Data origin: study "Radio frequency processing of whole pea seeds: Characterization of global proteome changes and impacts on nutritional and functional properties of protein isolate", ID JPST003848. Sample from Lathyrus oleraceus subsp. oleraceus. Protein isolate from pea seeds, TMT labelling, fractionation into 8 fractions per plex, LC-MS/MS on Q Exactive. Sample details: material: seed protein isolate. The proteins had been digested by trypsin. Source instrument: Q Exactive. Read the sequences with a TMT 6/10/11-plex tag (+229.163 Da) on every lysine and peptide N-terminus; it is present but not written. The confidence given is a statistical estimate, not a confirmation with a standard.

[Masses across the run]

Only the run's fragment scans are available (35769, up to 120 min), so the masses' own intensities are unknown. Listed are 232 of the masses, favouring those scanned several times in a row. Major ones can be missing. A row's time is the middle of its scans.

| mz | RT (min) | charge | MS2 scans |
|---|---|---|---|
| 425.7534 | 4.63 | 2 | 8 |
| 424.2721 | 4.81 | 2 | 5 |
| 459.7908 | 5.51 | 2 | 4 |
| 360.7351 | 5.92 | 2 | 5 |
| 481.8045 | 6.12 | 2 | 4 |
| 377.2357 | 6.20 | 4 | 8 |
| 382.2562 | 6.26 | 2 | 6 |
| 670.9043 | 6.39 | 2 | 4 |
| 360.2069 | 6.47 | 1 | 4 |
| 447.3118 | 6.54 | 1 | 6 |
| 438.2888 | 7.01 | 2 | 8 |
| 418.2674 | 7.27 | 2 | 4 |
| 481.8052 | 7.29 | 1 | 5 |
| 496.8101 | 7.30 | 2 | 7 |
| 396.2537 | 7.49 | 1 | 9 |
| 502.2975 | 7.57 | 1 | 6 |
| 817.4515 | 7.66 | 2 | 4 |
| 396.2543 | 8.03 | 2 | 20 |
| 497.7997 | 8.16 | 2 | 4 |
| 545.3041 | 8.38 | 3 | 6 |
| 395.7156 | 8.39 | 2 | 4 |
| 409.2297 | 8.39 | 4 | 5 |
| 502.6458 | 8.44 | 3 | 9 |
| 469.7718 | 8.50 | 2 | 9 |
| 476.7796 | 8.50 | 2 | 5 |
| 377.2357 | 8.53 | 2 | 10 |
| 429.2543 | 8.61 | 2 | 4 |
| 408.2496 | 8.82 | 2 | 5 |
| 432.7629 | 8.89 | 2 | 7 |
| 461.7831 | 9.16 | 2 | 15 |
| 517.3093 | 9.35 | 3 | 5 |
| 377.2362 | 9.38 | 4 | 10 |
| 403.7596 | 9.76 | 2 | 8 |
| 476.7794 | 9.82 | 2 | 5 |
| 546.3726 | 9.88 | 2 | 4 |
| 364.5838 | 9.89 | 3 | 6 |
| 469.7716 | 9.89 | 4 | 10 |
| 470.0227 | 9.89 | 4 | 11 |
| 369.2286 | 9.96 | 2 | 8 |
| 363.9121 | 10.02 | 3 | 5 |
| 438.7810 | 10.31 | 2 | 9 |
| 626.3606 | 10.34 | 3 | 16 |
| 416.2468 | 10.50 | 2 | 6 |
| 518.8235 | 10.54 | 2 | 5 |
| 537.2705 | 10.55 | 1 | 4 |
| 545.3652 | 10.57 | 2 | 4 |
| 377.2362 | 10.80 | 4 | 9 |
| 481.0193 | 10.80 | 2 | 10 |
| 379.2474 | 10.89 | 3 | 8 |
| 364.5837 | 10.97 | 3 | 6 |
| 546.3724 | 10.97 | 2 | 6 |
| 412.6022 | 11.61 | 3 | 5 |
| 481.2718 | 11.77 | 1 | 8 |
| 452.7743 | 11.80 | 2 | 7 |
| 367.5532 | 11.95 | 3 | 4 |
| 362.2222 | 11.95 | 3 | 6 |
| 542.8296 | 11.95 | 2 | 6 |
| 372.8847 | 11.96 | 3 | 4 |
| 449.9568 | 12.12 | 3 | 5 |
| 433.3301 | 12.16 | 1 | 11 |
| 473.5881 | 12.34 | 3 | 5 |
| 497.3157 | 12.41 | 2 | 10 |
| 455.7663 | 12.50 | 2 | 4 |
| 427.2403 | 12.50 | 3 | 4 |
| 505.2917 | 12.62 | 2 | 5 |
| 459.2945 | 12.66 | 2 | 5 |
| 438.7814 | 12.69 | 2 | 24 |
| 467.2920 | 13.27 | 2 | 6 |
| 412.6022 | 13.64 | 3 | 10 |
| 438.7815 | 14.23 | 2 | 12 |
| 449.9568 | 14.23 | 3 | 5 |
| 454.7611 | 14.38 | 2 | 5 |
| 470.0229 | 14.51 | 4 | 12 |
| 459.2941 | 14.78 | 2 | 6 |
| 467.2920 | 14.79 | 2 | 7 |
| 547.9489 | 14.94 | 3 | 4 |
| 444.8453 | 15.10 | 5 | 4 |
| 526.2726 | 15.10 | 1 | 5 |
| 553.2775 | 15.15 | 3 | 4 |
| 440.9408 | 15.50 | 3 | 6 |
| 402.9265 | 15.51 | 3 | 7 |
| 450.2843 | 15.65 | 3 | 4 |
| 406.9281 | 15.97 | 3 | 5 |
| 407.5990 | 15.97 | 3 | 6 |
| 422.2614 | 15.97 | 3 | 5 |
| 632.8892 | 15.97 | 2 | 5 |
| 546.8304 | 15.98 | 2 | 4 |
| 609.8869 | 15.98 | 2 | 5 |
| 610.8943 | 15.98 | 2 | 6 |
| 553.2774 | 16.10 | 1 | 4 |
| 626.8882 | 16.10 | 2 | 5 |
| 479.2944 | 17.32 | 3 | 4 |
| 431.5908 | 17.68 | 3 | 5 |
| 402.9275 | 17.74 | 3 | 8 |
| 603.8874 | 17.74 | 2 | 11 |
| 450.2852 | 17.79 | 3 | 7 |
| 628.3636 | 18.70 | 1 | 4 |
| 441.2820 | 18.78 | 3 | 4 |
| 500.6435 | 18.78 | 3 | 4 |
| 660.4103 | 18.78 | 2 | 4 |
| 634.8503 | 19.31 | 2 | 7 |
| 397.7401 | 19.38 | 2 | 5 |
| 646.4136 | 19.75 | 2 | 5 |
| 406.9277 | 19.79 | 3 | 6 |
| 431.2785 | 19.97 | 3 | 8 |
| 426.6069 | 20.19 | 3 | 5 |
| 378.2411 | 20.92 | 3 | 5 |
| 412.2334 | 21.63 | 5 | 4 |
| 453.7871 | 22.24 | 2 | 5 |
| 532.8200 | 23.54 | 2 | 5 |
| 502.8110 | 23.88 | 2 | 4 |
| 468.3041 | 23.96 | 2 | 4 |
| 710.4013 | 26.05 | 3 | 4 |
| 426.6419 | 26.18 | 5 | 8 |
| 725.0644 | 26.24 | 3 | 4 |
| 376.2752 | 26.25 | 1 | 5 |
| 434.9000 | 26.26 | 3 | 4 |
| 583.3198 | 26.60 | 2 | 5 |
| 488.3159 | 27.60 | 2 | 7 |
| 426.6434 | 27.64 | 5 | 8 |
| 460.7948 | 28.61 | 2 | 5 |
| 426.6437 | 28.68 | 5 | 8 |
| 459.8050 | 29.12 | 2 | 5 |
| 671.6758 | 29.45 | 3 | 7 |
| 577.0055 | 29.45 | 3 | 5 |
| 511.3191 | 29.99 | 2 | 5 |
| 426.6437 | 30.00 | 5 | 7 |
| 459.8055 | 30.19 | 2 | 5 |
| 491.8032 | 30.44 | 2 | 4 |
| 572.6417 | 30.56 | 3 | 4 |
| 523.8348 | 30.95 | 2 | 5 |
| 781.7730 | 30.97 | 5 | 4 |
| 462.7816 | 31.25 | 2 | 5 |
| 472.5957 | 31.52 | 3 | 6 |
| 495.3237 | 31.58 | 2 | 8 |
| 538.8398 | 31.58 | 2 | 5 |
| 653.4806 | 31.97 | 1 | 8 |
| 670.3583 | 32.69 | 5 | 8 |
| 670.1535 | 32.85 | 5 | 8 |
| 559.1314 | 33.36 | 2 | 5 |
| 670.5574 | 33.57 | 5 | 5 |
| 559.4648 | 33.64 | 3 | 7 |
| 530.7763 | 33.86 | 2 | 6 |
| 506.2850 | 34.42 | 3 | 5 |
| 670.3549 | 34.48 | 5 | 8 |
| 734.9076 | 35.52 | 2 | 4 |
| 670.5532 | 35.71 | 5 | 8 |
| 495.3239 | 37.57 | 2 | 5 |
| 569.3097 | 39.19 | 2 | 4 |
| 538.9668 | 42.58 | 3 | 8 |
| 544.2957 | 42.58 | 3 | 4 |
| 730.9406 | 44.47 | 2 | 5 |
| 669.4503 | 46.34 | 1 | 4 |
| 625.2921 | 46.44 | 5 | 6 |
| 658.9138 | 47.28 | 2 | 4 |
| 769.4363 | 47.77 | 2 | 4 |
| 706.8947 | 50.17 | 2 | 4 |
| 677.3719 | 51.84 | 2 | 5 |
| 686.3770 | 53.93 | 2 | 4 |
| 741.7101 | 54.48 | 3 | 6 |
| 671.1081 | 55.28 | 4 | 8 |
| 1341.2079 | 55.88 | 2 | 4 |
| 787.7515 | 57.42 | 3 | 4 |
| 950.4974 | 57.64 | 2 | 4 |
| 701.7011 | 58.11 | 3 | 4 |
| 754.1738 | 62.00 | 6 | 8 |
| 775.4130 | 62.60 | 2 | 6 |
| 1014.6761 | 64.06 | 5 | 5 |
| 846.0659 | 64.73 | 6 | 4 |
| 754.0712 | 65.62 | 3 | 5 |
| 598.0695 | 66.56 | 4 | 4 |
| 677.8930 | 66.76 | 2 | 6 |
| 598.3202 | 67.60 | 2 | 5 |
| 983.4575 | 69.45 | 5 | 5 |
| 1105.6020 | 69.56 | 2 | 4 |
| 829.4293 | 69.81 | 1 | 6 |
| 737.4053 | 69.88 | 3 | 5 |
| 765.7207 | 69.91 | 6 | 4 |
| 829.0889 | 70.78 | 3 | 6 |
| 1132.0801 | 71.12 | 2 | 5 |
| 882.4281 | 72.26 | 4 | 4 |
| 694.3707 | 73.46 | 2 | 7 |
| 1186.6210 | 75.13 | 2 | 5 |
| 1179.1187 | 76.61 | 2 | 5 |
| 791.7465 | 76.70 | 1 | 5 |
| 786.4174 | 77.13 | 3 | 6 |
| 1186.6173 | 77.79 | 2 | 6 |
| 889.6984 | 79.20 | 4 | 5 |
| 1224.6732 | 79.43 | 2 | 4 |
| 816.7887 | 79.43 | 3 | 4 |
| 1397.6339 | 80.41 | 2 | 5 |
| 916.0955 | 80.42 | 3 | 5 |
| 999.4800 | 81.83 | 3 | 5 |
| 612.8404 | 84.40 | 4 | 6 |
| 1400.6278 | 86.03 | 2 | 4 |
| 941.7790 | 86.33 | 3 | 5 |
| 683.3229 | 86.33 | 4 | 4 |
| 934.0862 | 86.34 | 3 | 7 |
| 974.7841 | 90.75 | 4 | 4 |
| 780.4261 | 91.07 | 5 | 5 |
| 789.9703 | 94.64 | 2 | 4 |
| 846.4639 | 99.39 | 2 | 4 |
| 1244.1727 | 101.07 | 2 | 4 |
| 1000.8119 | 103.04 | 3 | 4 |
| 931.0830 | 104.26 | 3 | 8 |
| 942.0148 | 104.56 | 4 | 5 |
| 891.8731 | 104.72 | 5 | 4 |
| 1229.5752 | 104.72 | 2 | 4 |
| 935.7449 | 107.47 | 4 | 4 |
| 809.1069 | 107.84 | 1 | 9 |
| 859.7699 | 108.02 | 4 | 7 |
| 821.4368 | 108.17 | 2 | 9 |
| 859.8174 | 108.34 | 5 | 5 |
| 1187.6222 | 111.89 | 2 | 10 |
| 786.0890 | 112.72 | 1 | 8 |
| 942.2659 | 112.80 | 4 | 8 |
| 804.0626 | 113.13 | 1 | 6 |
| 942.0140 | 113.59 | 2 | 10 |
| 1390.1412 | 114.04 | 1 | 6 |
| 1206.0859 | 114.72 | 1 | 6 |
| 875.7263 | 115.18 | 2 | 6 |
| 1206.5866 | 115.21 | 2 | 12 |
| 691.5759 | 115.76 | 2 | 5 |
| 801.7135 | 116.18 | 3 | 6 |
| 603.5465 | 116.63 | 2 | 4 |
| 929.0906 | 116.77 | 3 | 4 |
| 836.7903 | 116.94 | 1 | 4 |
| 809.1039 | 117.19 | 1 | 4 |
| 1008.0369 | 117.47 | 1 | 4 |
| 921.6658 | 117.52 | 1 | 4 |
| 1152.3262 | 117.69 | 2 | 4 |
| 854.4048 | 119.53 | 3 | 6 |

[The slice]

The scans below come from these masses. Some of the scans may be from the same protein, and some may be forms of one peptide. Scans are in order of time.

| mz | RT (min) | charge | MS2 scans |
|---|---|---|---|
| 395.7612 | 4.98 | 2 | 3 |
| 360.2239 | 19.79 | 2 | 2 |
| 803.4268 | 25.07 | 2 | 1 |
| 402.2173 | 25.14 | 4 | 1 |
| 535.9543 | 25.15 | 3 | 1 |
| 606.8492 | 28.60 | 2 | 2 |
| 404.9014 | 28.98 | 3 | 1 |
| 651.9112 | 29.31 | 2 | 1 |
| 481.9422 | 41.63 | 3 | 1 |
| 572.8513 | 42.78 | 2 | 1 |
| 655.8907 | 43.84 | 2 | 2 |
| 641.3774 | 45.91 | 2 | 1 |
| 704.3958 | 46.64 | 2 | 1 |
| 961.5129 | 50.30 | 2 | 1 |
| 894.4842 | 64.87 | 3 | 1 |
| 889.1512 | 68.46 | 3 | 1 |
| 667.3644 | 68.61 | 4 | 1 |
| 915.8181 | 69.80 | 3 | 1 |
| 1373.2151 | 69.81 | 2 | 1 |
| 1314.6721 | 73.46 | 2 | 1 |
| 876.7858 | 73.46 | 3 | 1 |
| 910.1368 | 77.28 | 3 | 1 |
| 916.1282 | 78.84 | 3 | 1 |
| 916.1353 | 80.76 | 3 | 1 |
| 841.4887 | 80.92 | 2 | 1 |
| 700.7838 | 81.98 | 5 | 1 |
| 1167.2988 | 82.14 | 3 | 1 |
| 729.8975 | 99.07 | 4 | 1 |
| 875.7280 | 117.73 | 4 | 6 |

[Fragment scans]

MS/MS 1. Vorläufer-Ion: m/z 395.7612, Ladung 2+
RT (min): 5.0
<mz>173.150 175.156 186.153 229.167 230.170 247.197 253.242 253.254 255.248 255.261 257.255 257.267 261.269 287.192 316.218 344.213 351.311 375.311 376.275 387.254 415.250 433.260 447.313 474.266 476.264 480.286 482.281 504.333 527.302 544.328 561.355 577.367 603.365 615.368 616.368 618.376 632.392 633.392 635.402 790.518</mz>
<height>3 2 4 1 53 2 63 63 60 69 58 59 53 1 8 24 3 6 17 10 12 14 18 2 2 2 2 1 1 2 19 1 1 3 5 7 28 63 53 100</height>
Putative peptide: not identified

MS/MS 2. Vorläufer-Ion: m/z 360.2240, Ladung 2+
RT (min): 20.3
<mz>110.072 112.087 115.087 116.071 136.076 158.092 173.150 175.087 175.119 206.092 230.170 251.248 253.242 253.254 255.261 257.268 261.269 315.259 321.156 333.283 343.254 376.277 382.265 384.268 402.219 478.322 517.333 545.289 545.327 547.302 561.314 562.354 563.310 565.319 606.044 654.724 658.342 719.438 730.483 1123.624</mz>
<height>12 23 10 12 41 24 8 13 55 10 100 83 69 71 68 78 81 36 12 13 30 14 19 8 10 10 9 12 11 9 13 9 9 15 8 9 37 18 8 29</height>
Putative peptide: no reliable match

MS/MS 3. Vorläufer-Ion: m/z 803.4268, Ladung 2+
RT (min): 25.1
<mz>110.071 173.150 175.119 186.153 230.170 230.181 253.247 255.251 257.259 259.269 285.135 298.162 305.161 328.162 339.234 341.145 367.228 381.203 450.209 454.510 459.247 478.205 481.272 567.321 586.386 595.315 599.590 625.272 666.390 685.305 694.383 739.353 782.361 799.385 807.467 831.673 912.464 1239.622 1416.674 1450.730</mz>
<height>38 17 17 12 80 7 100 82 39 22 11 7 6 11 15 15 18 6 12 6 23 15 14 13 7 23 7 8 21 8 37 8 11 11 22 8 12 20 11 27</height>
Putative peptide: HNNVIPNEHFR (almost certain, 99%)
Ions assigned: 175.12 [y1 +R] | 459.25 [y3 +HF] | 799.39 [y6 +PNE] | 912.46 [y7 +I] | 1239.62 [y10 +NNV] | 367.23 [b1 +H] | 481.27 [b2 +N] | 595.32 [b3 +N] | 694.38 [b4 +V] | 807.47 [b5 +I] | 305.16 [y2-NH3] | 685.31 [y5-NH3] | 782.36 [y6-NH3] | 339.23 [a1] | 567.32 [a3] | 666.39 [a4] | 328.16 [int. NNV] | 341.15 [int. PNE] | 478.21 [int. PNEH] | 625.27 [int. PNEHF] | 110.07 [Imm-H] | 230.17 [tag ion]

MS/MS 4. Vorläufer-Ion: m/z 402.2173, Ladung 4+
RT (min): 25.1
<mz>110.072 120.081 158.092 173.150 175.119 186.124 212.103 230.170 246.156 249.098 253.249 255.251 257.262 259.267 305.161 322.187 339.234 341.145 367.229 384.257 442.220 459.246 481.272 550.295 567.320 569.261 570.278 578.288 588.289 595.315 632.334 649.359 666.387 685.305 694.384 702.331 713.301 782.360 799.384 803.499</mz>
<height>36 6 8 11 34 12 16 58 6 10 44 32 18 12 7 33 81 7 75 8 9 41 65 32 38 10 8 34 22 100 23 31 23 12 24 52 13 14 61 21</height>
Same neutral mass as scan 3, at another charge and at about the same time. Recurring here: that scan's b1, b2, b3, b4, y1, y3 and y6.
Putative peptide: HNNVIPNEHFR (almost certain, 99%)
Ions assigned: 175.12 [y1 +R] | 322.19 [y2 +F] | 459.25 [y3 +H] | 588.29 [y4 +E] | 702.33 [y5 +N] | 799.38 [y6 +P] | 367.23 [b1 +H] | 481.27 [b2 +N] | 595.32 [b3 +N] | 694.38 [b4 +V] | 158.09 [y1-NH3] | 305.16 [y2-NH3] | 442.22 [y3-NH3] | 570.28 [y4-H2O] | 685.31 [y5-NH3] | 782.36 [y6-NH3] | 578.29 [b3-NH3] | 339.23 [a1] | 567.32 [a3] | 666.39 [a4] | 212.10 [int. PN] | 341.15 [int. PNE] | 110.07 [Imm-H] | 120.08 [Imm-F] | 230.17 [tag ion]

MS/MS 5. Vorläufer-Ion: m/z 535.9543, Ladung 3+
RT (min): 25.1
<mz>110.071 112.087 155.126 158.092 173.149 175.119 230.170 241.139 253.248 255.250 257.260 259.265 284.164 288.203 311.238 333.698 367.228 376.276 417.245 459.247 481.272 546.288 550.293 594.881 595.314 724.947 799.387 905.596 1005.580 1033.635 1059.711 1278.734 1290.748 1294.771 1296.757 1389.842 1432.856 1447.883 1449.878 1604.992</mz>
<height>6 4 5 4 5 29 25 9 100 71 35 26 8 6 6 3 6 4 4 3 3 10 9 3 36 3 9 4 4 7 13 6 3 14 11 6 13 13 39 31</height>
The same neutral mass as scan 4, at another charge and at about the same time. The peaks in common include that scan's b1, b2, b3, y1, y3 and y6.
Putative peptide: HNNVIPNEHFR (almost certain, 99%)
Ions assigned: 175.12 [y1 +R] | 459.25 [y3 +HF] | 799.39 [y6 +PNE] | 367.23 [b1 +H] | 481.27 [b2 +N] | 241.14 [b2²⁺] | 595.31 [b3 +N] | 158.09 [y1-NH3] | 110.07 [Imm-H] | 112.09 [Imm-R-NH3] | 230.17 [tag ion]

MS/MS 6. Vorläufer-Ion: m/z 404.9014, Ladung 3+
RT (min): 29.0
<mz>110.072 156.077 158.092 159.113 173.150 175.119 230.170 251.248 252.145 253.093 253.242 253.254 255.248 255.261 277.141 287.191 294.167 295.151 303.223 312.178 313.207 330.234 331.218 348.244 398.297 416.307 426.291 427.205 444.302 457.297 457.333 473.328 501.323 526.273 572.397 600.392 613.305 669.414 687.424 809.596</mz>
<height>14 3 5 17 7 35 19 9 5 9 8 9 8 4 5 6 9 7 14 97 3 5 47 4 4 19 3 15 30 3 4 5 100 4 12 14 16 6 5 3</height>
Putative peptide: TIGVSVDHR (almost certain, 99%)
Ions assigned: 175.12 [y1 +R] | 312.18 [y2 +H] | 427.21 [y3 +D] | 526.27 [y4 +V] | 613.31 [y5 +S] | 331.22 [b1 +T] | 444.30 [b2 +I] | 501.32 [b3 +G] | 600.39 [b4 +V] | 687.42 [b5 +S] | 158.09 [y1-NH3] | 294.17 [y2-H2O] | 295.15 [y2-NH3] | 426.29 [b2-H2O] | 669.41 [b5-H2O] | 303.22 [a1] | 416.31 [a2] | 473.33 [a3] | 572.40 [a4] | 253.09 [int. DH] | 110.07 [Imm-H] | 230.17 [tag ion]

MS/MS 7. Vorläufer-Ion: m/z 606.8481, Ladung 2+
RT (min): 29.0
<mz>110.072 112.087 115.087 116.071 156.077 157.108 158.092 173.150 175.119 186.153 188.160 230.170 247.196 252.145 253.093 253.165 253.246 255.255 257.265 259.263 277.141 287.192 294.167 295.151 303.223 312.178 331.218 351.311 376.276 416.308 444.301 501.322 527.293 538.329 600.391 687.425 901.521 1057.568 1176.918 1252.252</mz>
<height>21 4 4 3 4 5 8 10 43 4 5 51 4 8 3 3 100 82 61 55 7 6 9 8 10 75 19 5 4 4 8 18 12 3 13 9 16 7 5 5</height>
The same neutral mass as scan 6, in a different charge state and at about the same time. The peaks in common include scan 6's b1, b2, b3, b4, b5, y1 and y2.
Putative peptide: TIGVSVDHR (almost certain, 99%)
Ions assigned: 175.12 [y1 +R] | 312.18 [y2 +H] | 331.22 [b1 +T] | 444.30 [b2 +I] | 501.32 [b3 +G] | 600.39 [b4 +V] | 687.43 [b5 +S] | 901.52 [b7 +VD] | 157.11 [y1-H2O] | 158.09 [y1-NH3] | 294.17 [y2-H2O] | 295.15 [y2-NH3] | 303.22 [a1] | 416.31 [a2] | 110.07 [Imm-H] | 112.09 [Imm-R-NH3] | 230.17 [tag ion]

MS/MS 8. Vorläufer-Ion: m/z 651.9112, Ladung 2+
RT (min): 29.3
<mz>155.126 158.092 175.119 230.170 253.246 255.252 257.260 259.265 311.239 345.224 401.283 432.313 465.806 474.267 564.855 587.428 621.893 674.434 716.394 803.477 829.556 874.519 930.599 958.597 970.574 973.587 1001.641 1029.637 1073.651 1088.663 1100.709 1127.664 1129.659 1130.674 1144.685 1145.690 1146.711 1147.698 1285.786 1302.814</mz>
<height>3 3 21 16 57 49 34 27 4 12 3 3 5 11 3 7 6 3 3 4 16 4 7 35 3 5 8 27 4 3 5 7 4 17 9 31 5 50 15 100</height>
Putative peptide: KLEEAVR (almost certain, 98%)
Ions assigned: 175.12 [y1 +R] | 345.22 [y3 +AV] | 474.27 [y4 +E] | 716.39 [y6 +LE] | 587.43 [b1 +K] | 829.56 [b3 +LE] | 958.60 [b4 +E] | 1029.64 [b5 +A] | 564.86 [b6²⁺ +V] | 158.09 [y1-NH3] | 930.60 [a4] | 1001.64 [a5] | 1302.81 [parent] | 230.17 [tag ion]

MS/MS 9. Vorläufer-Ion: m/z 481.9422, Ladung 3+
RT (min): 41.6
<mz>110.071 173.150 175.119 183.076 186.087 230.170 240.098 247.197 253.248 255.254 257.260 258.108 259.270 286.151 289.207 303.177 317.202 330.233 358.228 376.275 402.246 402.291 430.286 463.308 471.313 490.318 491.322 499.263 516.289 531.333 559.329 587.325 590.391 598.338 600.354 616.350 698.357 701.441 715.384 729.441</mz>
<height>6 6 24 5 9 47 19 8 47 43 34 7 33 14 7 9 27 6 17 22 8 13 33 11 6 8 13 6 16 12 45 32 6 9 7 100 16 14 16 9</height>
Putative peptide: SLEGLQANVQR (almost certain, 99%)
Ions assigned: 175.12 [y1 +R] | 303.18 [y2 +Q] | 402.25 [y3 +V] | 516.29 [y4 +N] | 587.33 [y5 +A] | 715.38 [y6 +Q] | 317.20 [b1 +S] | 430.29 [b2 +L] | 559.33 [b3 +E] | 616.35 [b4 +G] | 729.44 [b5 +L] | 286.15 [y2-NH3] | 499.26 [y4-NH3] | 698.36 [y6-NH3] | 598.34 [b4-H2O] | 289.21 [a1] | 402.29 [a2] | 531.33 [a3] | 701.44 [a5] | 186.09 [int. AN] | 230.17 [tag ion]

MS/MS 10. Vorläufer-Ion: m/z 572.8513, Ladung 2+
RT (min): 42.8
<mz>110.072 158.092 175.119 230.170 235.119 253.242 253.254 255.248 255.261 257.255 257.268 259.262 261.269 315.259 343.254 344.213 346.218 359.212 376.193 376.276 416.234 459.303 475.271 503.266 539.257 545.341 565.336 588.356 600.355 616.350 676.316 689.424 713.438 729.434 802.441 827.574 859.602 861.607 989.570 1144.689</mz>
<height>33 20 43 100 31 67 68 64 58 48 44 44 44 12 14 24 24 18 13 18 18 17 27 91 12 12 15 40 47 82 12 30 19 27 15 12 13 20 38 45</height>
Putative peptide: LAGEIVGTR (more likely than not, 70%)
Ions assigned: 175.12 [y1 +R] | 545.34 [y5] | 802.44 [y8 +AGE] | 343.25 [b1 +L] | 600.36 [b4 +AGE] | 713.44 [b5 +I] | 158.09 [y1-NH3] | 315.26 [a1] | 1144.69 [parent] | 230.17 [tag ion]

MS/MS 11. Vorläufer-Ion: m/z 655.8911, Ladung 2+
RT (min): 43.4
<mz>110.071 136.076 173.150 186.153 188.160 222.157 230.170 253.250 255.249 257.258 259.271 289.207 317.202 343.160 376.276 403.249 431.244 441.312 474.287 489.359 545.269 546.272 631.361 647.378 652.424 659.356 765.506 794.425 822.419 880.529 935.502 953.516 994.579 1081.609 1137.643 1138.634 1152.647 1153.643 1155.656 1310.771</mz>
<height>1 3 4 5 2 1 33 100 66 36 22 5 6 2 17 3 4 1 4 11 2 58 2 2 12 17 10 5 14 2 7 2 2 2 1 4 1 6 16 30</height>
Putative peptide: SNDIYLK (almost certain, 99%)
Ions assigned: 376.28 [y1 +K] | 489.36 [y2 +L] | 652.42 [y3 +Y] | 765.51 [y4 +I] | 880.53 [y5 +D] | 994.58 [y6 +N] | 317.20 [b1 +S] | 431.24 [b2 +N] | 546.27 [b3 +D] | 659.36 [b4 +I] | 822.42 [b5 +Y] | 935.50 [b6 +L] | 289.21 [a1] | 403.25 [a2] | 631.36 [a4] | 794.43 [a5] | 647.38 [parent-NH3²⁺] | 1310.77 [parent] | 343.16 [int. NDI] | 136.08 [Imm-Y] | 230.17 [tag ion]

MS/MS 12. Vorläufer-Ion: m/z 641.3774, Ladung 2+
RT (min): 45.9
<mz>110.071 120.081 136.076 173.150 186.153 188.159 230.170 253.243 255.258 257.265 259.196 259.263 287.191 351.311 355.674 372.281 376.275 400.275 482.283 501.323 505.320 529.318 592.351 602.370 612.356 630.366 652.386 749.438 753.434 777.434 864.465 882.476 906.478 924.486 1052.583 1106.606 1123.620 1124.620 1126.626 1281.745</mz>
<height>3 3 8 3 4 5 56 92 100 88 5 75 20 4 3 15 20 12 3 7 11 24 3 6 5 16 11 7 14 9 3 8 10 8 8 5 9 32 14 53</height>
Putative peptide: GIETFEK (almost certain, 99%)
Ions assigned: 376.28 [y1 +K] | 505.32 [y2 +E] | 652.39 [y3 +F] | 753.43 [y4 +T] | 882.48 [y5 +E] | 287.19 [b1 +G] | 400.28 [b2 +I] | 529.32 [b3 +E] | 630.37 [b4 +T] | 777.43 [b5 +F] | 906.48 [b6 +E] | 864.47 [y5-H2O] | 612.36 [b4-H2O] | 259.20 [a1] | 372.28 [a2] | 501.32 [a3] | 602.37 [a4] | 749.44 [a5] | 1281.75 [parent] | 120.08 [Imm-F] | 230.17 [tag ion]

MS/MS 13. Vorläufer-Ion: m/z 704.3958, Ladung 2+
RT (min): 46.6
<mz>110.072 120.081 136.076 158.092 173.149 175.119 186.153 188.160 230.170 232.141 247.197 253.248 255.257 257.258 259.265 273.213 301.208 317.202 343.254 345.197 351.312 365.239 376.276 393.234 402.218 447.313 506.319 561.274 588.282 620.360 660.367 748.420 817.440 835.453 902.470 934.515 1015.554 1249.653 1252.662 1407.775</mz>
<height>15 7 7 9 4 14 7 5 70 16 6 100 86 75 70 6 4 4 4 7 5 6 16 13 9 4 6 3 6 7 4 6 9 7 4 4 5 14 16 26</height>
Putative peptide: YLNQSVLEGR (almost certain, 99%)
Ions assigned: 175.12 [y1 +R] | 232.14 [y2 +G] | 660.37 [y6] | 902.47 [y8 +NQ] | 1015.55 [y9 +L] | 393.23 [b1 +Y] | 506.32 [b2 +L] | 620.36 [b3 +N] | 748.42 [b4 +Q] | 835.45 [b5 +S] | 934.52 [b6 +V] | 158.09 [y1-NH3] | 817.44 [b5-H2O] | 365.24 [a1] | 1407.78 [parent] | 136.08 [Imm-Y] | 230.17 [tag ion]

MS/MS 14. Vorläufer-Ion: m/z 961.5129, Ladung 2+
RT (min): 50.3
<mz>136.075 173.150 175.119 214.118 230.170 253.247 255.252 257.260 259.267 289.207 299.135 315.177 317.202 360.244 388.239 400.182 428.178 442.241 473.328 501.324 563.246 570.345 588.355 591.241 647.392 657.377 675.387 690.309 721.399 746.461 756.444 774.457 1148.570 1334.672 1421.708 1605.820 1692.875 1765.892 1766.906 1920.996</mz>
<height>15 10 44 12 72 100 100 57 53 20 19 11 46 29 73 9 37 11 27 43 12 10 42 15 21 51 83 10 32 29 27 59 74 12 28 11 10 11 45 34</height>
Putative peptide: SALSSVPSNEYVNVAR (almost certain, 99%)
Ions assigned: 175.12 [y1 +R] | 721.40 [y6] | 1148.57 [y10] | 1334.67 [y12 +SV] | 1421.71 [y13 +S] | 1605.82 [y15 +AL] | 317.20 [b1 +S] | 388.24 [b2 +A] | 501.32 [b3 +L] | 588.36 [b4 +S] | 675.39 [b5 +S] | 774.46 [b6 +V] | 442.24 [y4-NH3] | 570.35 [b4-H2O] | 657.38 [b5-H2O] | 756.44 [b6-H2O] | 289.21 [a1] | 360.24 [a2] | 473.33 [a3] | 647.39 [a5] | 746.46 [a6] | 214.12 [int. VN] | 299.14 [int. PSN] | 428.18 [int. PSNE] | 591.24 [int. PSNEY] | 690.31 [int. PSNEYV] | 136.08 [Imm-Y] | 230.17 [tag ion]

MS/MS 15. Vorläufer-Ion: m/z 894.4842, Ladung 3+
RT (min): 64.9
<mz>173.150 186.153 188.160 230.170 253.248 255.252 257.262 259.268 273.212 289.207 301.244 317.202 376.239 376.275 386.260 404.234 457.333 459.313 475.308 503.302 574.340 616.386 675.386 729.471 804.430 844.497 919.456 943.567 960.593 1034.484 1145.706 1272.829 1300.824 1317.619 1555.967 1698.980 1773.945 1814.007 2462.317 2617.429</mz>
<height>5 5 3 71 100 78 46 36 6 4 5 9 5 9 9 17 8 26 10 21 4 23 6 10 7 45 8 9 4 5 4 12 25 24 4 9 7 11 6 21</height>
Putative peptide: SSVLLDVKPWDDETDM[Oxidation]K (almost certain, 99%)
Ions assigned: 376.28 [y1 +K] | 317.20 [b1 +S] | 404.23 [b2 +S] | 503.30 [b3 +V] | 616.39 [b4 +L] | 729.47 [b5 +L] | 844.50 [b6 +D] | 943.57 [b7 +V] | 1300.82 [b8 +K] | 1698.98 [b11 +PWD] | 1814.01 [b12 +D] | 459.31 [y2-CH4SO] | 574.34 [y3-CH4SO] | 675.39 [y4-CH4SO] | 804.43 [y5-CH4SO] | 919.46 [y6-CH4SO] | 1034.48 [y7-CH4SO] | 1317.62 [y9-CH4SO] | 1773.95 [y11-CH4SO] | 289.21 [a1] | 376.24 [a2] | 475.31 [a3] | 1272.83 [a8] | 230.17 [tag ion]

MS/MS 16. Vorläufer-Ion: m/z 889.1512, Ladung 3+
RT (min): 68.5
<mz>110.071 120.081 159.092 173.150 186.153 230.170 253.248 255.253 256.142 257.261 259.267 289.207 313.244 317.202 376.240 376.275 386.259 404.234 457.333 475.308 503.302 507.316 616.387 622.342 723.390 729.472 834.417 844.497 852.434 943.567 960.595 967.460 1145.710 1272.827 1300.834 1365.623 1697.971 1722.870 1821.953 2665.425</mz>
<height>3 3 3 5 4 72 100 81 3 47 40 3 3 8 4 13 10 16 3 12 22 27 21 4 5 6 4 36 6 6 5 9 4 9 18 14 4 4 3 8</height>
Relative to scan 15, the neutral mass is about 16.00 Da lighter. The peaks in common include scan 15's b2, b3, b4, b5, b6, b7, b8 and y1.
Putative peptide: SSVLLDVKPWDDETDMK (almost certain, 99%)
Ions assigned: 376.28 [y1 +K] | 507.32 [y2 +M] | 622.34 [y3 +D] | 723.39 [y4 +T] | 852.43 [y5 +E] | 967.46 [y6 +D] | 1365.62 [y9 +PWD] | 1722.87 [y10 +K] | 1821.95 [y11 +V] | 317.20 [b1 +S] | 404.23 [b2 +S] | 503.30 [b3 +V] | 616.39 [b4 +L] | 729.47 [b5 +L] | 844.50 [b6 +D] | 943.57 [b7 +V] | 1300.83 [b8 +K] | 834.42 [y5-H2O] | 289.21 [a1] | 376.24 [a2] | 475.31 [a3] | 1272.83 [a8] | 2665.43 [parent] | 159.09 [Imm-W] | 230.17 [tag ion]

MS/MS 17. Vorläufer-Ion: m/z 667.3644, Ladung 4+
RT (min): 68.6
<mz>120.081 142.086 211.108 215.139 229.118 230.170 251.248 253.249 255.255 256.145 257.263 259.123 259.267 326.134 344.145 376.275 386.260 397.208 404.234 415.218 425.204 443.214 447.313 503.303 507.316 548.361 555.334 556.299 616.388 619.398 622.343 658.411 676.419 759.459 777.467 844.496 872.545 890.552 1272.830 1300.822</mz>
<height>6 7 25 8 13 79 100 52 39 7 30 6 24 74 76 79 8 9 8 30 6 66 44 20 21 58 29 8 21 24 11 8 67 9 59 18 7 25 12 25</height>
Putative peptide: SSVLLDVKPWDDETDMK as its M+1 isotope (almost certain, 99%)
Ions assigned: 376.28 [y1 +K] | 507.32 [y2 +M] | 622.34 [y3 +D] | 404.23 [b2 +SS] | 503.30 [b3 +V] | 616.39 [b4 +L] | 844.50 [b6 +LD] | 1300.82 [b8 +VK] | 1272.83 [a8] | 230.17 [tag ion]

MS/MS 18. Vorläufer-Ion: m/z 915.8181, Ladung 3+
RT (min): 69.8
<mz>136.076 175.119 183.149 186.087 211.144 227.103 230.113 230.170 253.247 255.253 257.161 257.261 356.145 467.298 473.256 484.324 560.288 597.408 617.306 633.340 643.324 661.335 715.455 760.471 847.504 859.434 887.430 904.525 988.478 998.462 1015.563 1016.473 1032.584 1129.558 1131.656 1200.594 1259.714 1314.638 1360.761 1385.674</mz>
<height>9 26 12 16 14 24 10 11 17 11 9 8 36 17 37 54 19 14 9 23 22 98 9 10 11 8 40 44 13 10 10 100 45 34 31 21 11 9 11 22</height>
Putative peptide: AGDSTPEELANATQVQGSYLPIVR (almost certain, 99%)
Ions assigned: 175.12 [y1 +R] | 484.32 [y4 +PIV] | 597.41 [y5 +L] | 760.47 [y6 +Y] | 847.50 [y7 +S] | 904.53 [y8 +G] | 1032.58 [y9 +Q] | 1131.66 [y10 +V] | 1259.71 [y11 +Q] | 1360.76 [y12 +T] | 473.26 [b3 +AGD] | 560.29 [b4 +S] | 661.34 [b5 +T] | 887.43 [b7 +PE] | 1016.47 [b8 +E] | 1129.56 [b9 +L] | 1200.59 [b10 +A] | 1314.64 [b11 +N] | 1385.67 [b12 +A] | 257.16 [y2-NH3] | 467.30 [y4-NH3] | 1015.56 [y9-NH3] | 643.32 [b5-H2O] | 998.46 [b8-H2O] | 633.34 [a5] | 859.43 [a7] | 988.48 [a8] | 183.15 [int. LP-CO] | 186.09 [int. AN] | 211.14 [int. LP] | 227.10 [int. PE] | 230.11 [int. TQ] | 356.15 [int. PEE] | 136.08 [Imm-Y] | 230.17 [tag ion]

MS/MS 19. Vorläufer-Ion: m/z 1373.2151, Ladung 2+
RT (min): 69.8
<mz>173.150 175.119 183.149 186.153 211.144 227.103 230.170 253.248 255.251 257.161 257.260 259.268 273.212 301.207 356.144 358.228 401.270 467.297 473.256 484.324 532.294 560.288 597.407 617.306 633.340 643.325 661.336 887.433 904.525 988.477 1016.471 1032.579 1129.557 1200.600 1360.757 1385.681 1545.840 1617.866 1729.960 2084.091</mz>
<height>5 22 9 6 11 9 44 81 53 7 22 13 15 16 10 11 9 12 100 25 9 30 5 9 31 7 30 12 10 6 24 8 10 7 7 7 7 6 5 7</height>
Same neutral mass as scan 18, in a different charge state and at about the same time. Recurring here: that scan's b10, b12, y1, y4, y5, y8, y9 and y12.
Putative peptide: AGDSTPEELANATQVQGSYLPIVR (almost certain, 99%)
Ions assigned: 175.12 [y1 +R] | 484.32 [y4 +PIV] | 597.41 [y5 +L] | 904.53 [y8 +GSY] | 1032.58 [y9 +Q] | 1360.76 [y12 +TQV] | 1545.84 [y14 +NA] | 1729.96 [y16 +LA] | 301.21 [b1 +A] | 358.23 [b2 +G] | 473.26 [b3 +D] | 560.29 [b4 +S] | 661.34 [b5 +T] | 887.43 [b7 +PE] | 1016.47 [b8 +E] | 1129.56 [b9 +L] | 1200.60 [b10 +A] | 1385.68 [b12 +NA] | 257.16 [y2-NH3] | 467.30 [y4-NH3] | 643.33 [b5-H2O] | 273.21 [a1] | 532.29 [a4] | 633.34 [a5] | 988.48 [a8] | 183.15 [int. LP-CO] | 211.14 [int. LP] | 227.10 [int. PE] | 356.14 [int. PEE] | 230.17 [tag ion]

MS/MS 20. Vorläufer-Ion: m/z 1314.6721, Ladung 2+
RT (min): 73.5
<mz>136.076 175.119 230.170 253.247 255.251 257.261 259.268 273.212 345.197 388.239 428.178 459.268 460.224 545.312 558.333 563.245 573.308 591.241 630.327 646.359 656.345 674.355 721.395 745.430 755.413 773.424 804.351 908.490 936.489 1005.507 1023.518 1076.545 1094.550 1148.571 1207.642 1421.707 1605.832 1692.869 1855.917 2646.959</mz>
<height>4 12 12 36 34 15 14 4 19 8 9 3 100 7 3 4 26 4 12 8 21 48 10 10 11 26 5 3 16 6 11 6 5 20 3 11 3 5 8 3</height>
Compared with scan 14, the neutral mass is about 706.32 Da heavier. Shared peaks include scan 14's y1, y6, y10, y13 and y15. Moved by the same mass: that scan's b1 to 1023.52 (b7 here), b2 to 1094.55 (b8 here), b3 to 1207.64 (b9 here).
Putative peptide: DDITVYSALSSVPSNEYVNVAR (almost certain, 99%)
Ions assigned: 175.12 [y1 +R] | 459.27 [y4 +NVA] | 558.33 [y5 +V] | 721.40 [y6 +Y] | 1148.57 [y10] | 1421.71 [y13 +SSV] | 1605.83 [y15 +AL] | 1692.87 [y16 +S] | 1855.92 [y17 +Y] | 345.20 [b1 +D] | 460.22 [b2 +D] | 573.31 [b3 +I] | 674.36 [b4 +T] | 773.42 [b5 +V] | 936.49 [b6 +Y] | 1023.52 [b7 +S] | 1094.55 [b8 +A] | 1207.64 [b9 +L] | 656.35 [b4-H2O] | 755.41 [b5-H2O] | 1005.51 [b7-H2O] | 1076.55 [b8-H2O] | 545.31 [a3] | 646.36 [a4] | 745.43 [a5] | 908.49 [a6] | 428.18 [int. PSNE] | 591.24 [int. PSNEY] | 136.08 [Imm-Y] | 230.17 [tag ion]

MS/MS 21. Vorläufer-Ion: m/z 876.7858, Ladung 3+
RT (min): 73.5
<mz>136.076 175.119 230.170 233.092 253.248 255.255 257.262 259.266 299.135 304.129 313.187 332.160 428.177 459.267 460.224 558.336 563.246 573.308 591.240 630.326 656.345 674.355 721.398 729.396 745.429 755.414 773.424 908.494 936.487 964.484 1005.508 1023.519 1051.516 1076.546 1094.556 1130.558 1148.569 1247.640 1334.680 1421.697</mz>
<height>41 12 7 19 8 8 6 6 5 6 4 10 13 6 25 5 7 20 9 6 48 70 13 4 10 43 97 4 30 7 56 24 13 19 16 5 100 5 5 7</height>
Same neutral mass as scan 20, in a different charge state and at about the same time. Shared peaks include scan 20's b7, b8, y1, y4, y5, y6, y10 and y13.
Putative peptide: DDITVYSALSSVPSNEYVNVAR (almost certain, 99%)
Ions assigned: 175.12 [y1 +R] | 459.27 [y4 +NVA] | 558.34 [y5 +V] | 721.40 [y6 +Y] | 964.48 [y8 +NE] | 1051.52 [y9 +S] | 1148.57 [y10 +P] | 1247.64 [y11 +V] | 1334.68 [y12 +S] | 1421.70 [y13 +S] | 460.22 [b2 +DD] | 573.31 [b3 +I] | 674.36 [b4 +T] | 773.42 [b5 +V] | 936.49 [b6 +Y] | 1023.52 [b7 +S] | 1094.56 [b8 +A] | 1130.56 [y10-H2O] | 656.35 [b4-H2O] | 755.41 [b5-H2O] | 1005.51 [b7-H2O] | 1076.55 [b8-H2O] | 745.43 [a5] | 908.49 [a6] | 299.14 [int. PSN] | 313.19 [int. VNV] | 428.18 [int. PSNE] | 591.24 [int. PSNEY] | 136.08 [Imm-Y] | 230.17 [tag ion]

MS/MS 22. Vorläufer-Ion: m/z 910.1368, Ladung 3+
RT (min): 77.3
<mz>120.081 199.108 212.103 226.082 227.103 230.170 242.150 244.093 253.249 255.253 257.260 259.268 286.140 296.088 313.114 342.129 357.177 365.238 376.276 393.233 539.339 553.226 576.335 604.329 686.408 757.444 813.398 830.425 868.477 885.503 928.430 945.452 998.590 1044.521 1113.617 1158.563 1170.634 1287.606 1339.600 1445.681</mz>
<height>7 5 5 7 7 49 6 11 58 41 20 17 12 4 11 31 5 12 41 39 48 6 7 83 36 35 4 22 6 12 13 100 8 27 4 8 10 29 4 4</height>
Putative peptide: YPNPEDVNESAIGDLQAFYK (almost certain, 99%)
Ions assigned: 376.28 [y1 +K] | 539.34 [y2 +Y] | 686.41 [y3 +F] | 757.44 [y4 +A] | 885.50 [y5 +Q] | 998.59 [y6 +L] | 1113.62 [y7 +D] | 1170.63 [y8 +G] | 393.23 [b1 +Y] | 604.33 [b3 +PN] | 830.43 [b5 +PE] | 945.45 [b6 +D] | 1044.52 [b7 +V] | 1158.56 [b8 +N] | 1287.61 [b9 +E] | 1445.68 [b11 +SA] | 868.48 [y5-NH3] | 813.40 [b5-NH3] | 928.43 [b6-NH3] | 365.24 [a1] | 576.34 [a3] | 199.11 [int. PE-CO] | 212.10 [int. PN] | 226.08 [int. NE-H2O] | 227.10 [int. PE] | 242.15 [int. LQ] | 244.09 [int. NE] | 286.14 [int. IGD] | 342.13 [int. PED] | 357.18 [int. DLQ] | 553.23 [int. PNPED] | 120.08 [Imm-F] | 230.17 [tag ion]

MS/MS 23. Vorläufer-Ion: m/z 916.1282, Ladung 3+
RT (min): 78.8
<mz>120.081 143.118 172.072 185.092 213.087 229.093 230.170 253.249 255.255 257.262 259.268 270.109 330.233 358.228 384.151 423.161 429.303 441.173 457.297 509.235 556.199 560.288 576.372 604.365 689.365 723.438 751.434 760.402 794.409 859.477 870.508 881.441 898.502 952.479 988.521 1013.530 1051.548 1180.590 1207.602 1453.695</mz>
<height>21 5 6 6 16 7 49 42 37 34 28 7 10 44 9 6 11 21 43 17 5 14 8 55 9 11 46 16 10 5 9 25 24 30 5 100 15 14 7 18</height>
Putative peptide: QVFFFDPDGNGLEVASKEDSS (almost certain, 99%)
Ions assigned: 794.41 [y5] | 881.44 [y6 +S] | 952.48 [y7 +A] | 1051.55 [y8 +V] | 1180.59 [y9 +E] | 358.23 [b1 +Q] | 457.30 [b2 +V] | 604.37 [b3 +F] | 751.43 [b4 +F] | 898.50 [b5 +F] | 1013.53 [b6 +D] | 1453.70 [b11] | 1207.60 [b8-H2O] | 330.23 [a1] | 429.30 [a2] | 576.37 [a3] | 723.44 [a4] | 870.51 [a5] | 172.07 [int. GN] | 185.09 [int. DP-CO] | 213.09 [int. DP] | 229.09 [int. GNG] | 270.11 [int. PDG] | 384.15 [int. PDGN] | 441.17 [int. PDGNG] | 689.37 [int. SKED] | 120.08 [Imm-F] | 230.17 [tag ion]

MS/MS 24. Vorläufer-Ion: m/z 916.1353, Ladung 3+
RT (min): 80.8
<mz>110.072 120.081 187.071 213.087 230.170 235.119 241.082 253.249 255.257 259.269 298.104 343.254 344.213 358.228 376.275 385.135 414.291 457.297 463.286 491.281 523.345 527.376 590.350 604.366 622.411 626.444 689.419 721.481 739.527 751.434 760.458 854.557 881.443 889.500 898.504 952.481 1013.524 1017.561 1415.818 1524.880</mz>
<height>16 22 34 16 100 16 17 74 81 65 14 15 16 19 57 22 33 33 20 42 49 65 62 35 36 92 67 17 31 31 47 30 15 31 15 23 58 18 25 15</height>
The same precursor as scan 23, but 2 min later. Shared peaks include that scan's b1, b2, b3, b4, b5, b6, y6 and y7.
Putative peptide: QVFFFDPDGNGLEVASKEDSS (highly likely, 90%)
Ions assigned: 881.44 [y6] | 952.48 [y7 +A] | 358.23 [b1 +Q] | 457.30 [b2 +V] | 604.37 [b3 +F] | 751.43 [b4 +F] | 898.50 [b5 +F] | 1013.52 [b6 +D] | 120.08 [Imm-F] | 230.17 [tag ion]

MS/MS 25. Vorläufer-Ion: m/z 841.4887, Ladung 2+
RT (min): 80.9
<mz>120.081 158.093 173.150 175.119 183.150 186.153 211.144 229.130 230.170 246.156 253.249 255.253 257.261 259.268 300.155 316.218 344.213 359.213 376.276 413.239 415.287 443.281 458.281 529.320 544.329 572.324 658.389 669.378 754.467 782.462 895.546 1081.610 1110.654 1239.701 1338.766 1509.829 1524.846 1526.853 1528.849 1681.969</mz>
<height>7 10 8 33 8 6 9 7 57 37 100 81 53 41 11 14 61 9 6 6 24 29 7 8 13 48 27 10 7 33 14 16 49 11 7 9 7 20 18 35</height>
Putative peptide: NVEPLLEGLLEAR (almost certain, 99%)
Ions assigned: 175.12 [y1 +R] | 246.16 [y2 +A] | 658.39 [y6] | 1110.65 [y10] | 1239.70 [y11 +E] | 1338.77 [y12 +V] | 344.21 [b1 +N] | 443.28 [b2 +V] | 572.32 [b3 +E] | 669.38 [b4 +P] | 782.46 [b5 +L] | 895.55 [b6 +L] | 1081.61 [b8 +EG] | 158.09 [y1-NH3] | 229.13 [y2-NH3] | 316.22 [a1] | 415.29 [a2] | 544.33 [a3] | 754.47 [a5] | 1681.97 [parent] | 183.15 [int. PL-CO] | 211.14 [int. PL] | 300.16 [int. LEG] | 413.24 [int. LLEG] | 230.17 [tag ion]

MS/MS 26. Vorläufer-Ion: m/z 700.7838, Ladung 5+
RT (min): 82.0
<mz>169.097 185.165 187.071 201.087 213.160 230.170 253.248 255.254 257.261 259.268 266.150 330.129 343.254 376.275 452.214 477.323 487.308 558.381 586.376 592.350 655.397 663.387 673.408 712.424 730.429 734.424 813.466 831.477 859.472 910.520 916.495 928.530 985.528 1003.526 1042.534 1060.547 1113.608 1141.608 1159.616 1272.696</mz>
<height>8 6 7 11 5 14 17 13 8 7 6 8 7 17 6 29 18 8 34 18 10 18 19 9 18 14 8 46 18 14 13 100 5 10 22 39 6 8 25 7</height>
Putative peptide: ISGVSGEGSGVIVESSLVAEEAIATPPAADTK (almost certain, 99%)
Ions assigned: 376.28 [y1 +K] | 477.32 [y2 +T] | 592.35 [y3 +D] | 663.39 [y4 +A] | 734.42 [y5 +A] | 831.48 [y6 +P] | 928.53 [y7 +P] | 343.25 [b1 +I] | 487.31 [b3 +SG] | 586.38 [b4 +V] | 673.41 [b5 +S] | 730.43 [b6 +G] | 859.47 [b7 +E] | 916.50 [b8 +G] | 1003.53 [b9 +S] | 1060.55 [b10 +G] | 1159.62 [b11 +V] | 1272.70 [b12 +I] | 813.47 [y6-H2O] | 910.52 [y7-H2O] | 655.40 [b5-H2O] | 712.42 [b6-H2O] | 1042.53 [b10-H2O] | 1141.61 [b11-H2O] | 558.38 [a4] | 169.10 [int. PA] | 185.17 [int. VI-CO] | 187.07 [int. GE] | 201.09 [int. AE] | 213.16 [int. VI] | 266.15 [int. PPA] | 330.13 [int. AEE] | 452.21 [int. PPAAD] | 230.17 [tag ion]

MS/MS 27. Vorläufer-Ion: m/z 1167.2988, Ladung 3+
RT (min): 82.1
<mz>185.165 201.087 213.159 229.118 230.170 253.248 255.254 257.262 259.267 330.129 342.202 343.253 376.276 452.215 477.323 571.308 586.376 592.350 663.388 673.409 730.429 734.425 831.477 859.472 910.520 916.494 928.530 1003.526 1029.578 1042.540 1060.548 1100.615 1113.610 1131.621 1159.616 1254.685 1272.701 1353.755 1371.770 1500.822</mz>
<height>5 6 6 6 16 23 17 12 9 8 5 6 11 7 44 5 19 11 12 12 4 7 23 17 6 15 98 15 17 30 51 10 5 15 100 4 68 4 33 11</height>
Same neutral mass as scan 26, in a different charge state and at about the same time. Shared peaks include scan 26's b12, y1, y2, y3, y4, y5, y6 and y7.
Putative peptide: ISGVSGEGSGVIVESSLVAEEAIATPPAADTK (almost certain, 99%)
Ions assigned: 376.28 [y1 +K] | 477.32 [y2 +T] | 592.35 [y3 +D] | 663.39 [y4 +A] | 734.43 [y5 +A] | 831.48 [y6 +P] | 928.53 [y7 +P] | 1029.58 [y8 +T] | 1100.62 [y9 +A] | 343.25 [b1 +I] | 586.38 [b4 +SGV] | 673.41 [b5 +S] | 730.43 [b6 +G] | 859.47 [b7 +E] | 916.49 [b8 +G] | 1003.53 [b9 +S] | 1060.55 [b10 +G] | 1159.62 [b11 +V] | 1272.70 [b12 +I] | 1371.77 [b13 +V] | 1500.82 [b14 +E] | 910.52 [y7-H2O] | 1042.54 [b10-H2O] | 1254.69 [b12-H2O] | 1353.76 [b13-H2O] | 1131.62 [a11] | 185.17 [int. VI-CO] | 201.09 [int. AE] | 213.16 [int. VI] | 229.12 [int. VE] | 330.13 [int. AEE] | 342.20 [int. IVE] | 452.22 [int. PPAAD] | 230.17 [tag ion]

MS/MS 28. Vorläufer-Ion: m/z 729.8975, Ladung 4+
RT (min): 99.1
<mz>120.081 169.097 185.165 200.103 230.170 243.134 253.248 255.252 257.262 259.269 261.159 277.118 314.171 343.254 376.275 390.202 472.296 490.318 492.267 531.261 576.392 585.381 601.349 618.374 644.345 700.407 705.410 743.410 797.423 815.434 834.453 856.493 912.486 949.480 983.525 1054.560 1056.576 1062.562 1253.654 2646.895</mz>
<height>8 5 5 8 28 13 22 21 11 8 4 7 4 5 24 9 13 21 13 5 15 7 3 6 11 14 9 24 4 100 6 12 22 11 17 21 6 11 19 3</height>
Putative peptide: IEIDDPAAQAIEFLVIDESQNK (almost certain, 99%)
Ions assigned: 376.28 [y1 +K] | 490.32 [y2 +N] | 618.37 [y3 +Q] | 705.41 [y4 +S] | 834.45 [y5 +E] | 949.48 [y6 +D] | 1062.56 [y7 +I] | 343.25 [b1 +I] | 472.30 [b2 +E] | 585.38 [b3 +I] | 700.41 [b4 +D] | 815.43 [b5 +D] | 912.49 [b6 +P] | 983.53 [b7 +A] | 1054.56 [b8 +A] | 1253.65 [b10 +QA] | 601.35 [y3-NH3] | 797.42 [b5-H2O] | 169.10 [int. PA] | 200.10 [int. AQ] | 243.13 [int. EI] | 261.16 [int. FL] | 277.12 [int. EF] | 314.17 [int. AIE] | 390.20 [int. IEF] | 120.08 [Imm-F] | 230.17 [tag ion]
Looks chimeric with: DADLVIEAVIENVSLK (3+), giving 531.26 [b3] | 576.39 [y3] | 644.35 [b4] | 743.41 [b5] | 856.49 [b6] | 1056.58 [b8]

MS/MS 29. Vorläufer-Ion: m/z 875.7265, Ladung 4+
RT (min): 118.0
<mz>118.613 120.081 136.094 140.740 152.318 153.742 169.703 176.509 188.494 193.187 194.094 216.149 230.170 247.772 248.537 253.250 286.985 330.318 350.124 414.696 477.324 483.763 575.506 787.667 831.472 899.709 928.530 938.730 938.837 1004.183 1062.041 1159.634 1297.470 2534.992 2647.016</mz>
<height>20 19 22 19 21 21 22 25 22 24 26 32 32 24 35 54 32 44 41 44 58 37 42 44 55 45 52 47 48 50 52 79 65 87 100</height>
The same neutral mass as scan 27, at another charge, but 36 min later. The peaks in common include scan 27's b11, y2, y6 and y7.
Putative peptide: ISGVSGEGSGVIVESSLVAEEAIATPPAADTK (about even, 60%)
Ions assigned: 477.32 [y2 +TK] | 831.47 [y6] | 928.53 [y7 +P] | 1159.63 [b11] | 230.17 [tag ion]

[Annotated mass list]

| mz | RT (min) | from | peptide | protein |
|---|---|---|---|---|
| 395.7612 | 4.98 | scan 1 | unlabelled | - |
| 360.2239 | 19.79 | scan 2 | unlabelled | - |
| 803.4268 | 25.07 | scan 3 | HNNVIPNEHFR | 60S ribosomal protein L13 (A0A9D4VZG3) |
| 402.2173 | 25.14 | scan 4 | HNNVIPNEHFR | 60S ribosomal protein L13 (A0A9D4VZG3) |
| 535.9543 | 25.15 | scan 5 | HNNVIPNEHFR | 60S ribosomal protein L13 (A0A9D4VZG3) |
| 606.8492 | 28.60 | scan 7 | TIGVSVDHR | a variant or close relative of 60S ribosomal protein L13 (A0A9D4VZG3) |
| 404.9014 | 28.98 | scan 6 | TIGVSVDHR | a variant or close relative of 60S ribosomal protein L13 (A0A9D4VZG3) |
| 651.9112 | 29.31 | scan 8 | KLEEAVR | Translation elongation factor EF1B beta/delta subunit guanine nucleotide exchange domain-containing protein (A0A9D4X5T2) |
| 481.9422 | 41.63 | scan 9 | SLEGLQANVQR | 60S ribosomal protein L13 (A0A9D4VZG3) |
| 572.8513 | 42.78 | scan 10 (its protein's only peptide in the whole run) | LAGEIVGTR (uncertain) | 26S proteasome non-ATPase regulatory subunit 12 A, variant 2 (A0A9D4ZVW5), if the peptide is right (rests on one peptide) |
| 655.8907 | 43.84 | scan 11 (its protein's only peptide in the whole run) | SNDIYLK | 60S ribosomal protein L18 (A0A9D5AAL6) (rests on one peptide) |
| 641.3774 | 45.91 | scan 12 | GIETFEK | VOC domain-containing protein (A0A9D4XQY0) |
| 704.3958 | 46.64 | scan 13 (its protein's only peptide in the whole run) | YLNQSVLEGR | RRM domain-containing protein (A0A9D5BCU5) (rests on one peptide) |
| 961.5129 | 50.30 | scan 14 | SALSSVPSNEYVNVAR | Translation elongation factor EF1B beta/delta subunit guanine nucleotide exchange domain-containing protein (A0A9D4X5T2) |
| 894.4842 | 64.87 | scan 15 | SSVLLDVKPWDDETDM[Oxidation]K | Translation elongation factor EF1B beta/delta subunit guanine nucleotide exchange domain-containing protein (A0A9D4X5T2) |
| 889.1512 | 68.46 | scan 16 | SSVLLDVKPWDDETDMK | Translation elongation factor EF1B beta/delta subunit guanine nucleotide exchange domain-containing protein (A0A9D4X5T2) |
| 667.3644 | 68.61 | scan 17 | SSVLLDVKPWDDETDMK as its M+1 isotope | Translation elongation factor EF1B beta/delta subunit guanine nucleotide exchange domain-containing protein (A0A9D4X5T2) |
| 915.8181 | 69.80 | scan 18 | AGDSTPEELANATQVQGSYLPIVR | 60S ribosomal protein L13 (A0A9D4VZG3) |
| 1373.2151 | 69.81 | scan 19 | AGDSTPEELANATQVQGSYLPIVR | 60S ribosomal protein L13 (A0A9D4VZG3) |
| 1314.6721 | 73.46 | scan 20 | DDITVYSALSSVPSNEYVNVAR | Translation elongation factor EF1B beta/delta subunit guanine nucleotide exchange domain-containing protein (A0A9D4X5T2) |
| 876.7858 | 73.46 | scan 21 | DDITVYSALSSVPSNEYVNVAR | Translation elongation factor EF1B beta/delta subunit guanine nucleotide exchange domain-containing protein (A0A9D4X5T2) |
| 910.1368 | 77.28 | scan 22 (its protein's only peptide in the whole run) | YPNPEDVNESAIGDLQAFYK | arginine--tRNA ligase (A0A9D5AWN3) (rests on one peptide) |
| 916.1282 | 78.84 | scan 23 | QVFFFDPDGNGLEVASKEDSS | VOC domain-containing protein (A0A9D4XQY0) |
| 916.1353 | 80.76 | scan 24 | QVFFFDPDGNGLEVASKEDSS | VOC domain-containing protein (A0A9D4XQY0) |
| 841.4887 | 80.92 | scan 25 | NVEPLLEGLLEAR | Alpha-glucan water dikinase 1 (A0A9D4XFA3) |
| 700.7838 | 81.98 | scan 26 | ISGVSGEGSGVIVESSLVAEEAIATPPAADTK | Translation elongation factor EF1B beta/delta subunit guanine nucleotide exchange domain-containing protein (A0A9D4X5T2) |
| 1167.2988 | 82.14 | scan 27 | ISGVSGEGSGVIVESSLVAEEAIATPPAADTK | Translation elongation factor EF1B beta/delta subunit guanine nucleotide exchange domain-containing protein (A0A9D4X5T2) |
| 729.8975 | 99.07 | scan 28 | IEIDDPAAQAIEFLVIDESQNK | Alpha-glucan water dikinase 1 (A0A9D4XFA3) |
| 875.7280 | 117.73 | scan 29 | ISGVSGEGSGVIVESSLVAEEAIATPPAADTK (uncertain) | Translation elongation factor EF1B beta/delta subunit guanine nucleotide exchange domain-containing protein (A0A9D4X5T2), if the peptide is right |

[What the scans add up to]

- Scans 3, 4, 5, 6, 7, 9, 18 and 19: 4 peptides of 60S ribosomal protein L13 (KIW84_060211, A0A9D4VZG3) or of its close relatives.
- Scans 8, 14, 15, 16, 17, 20, 21, 26 and 27: 5 peptides of Translation elongation factor EF1B beta/delta subunit guanine nucleotide exchange domain-containing protein (KIW84_040318, A0A9D4X5T2). These scans cover residues 35-56, 67-98 and 143-166 of its 233 residues. Scan 29 may belong here too.
- Scans 12, 23 and 24: 2 peptides of VOC domain-containing protein (KIW84_046429, A0A9D4XQY0). These scans cover residues 123-129 and 138-158 of its 193 residues.
- Scans 25 and 28: 2 peptides of Alpha-glucan water dikinase 1 (KIW84_043385, A0A9D4XFA3). These scans cover residues 170-191 and 841-853 of its 1480 residues.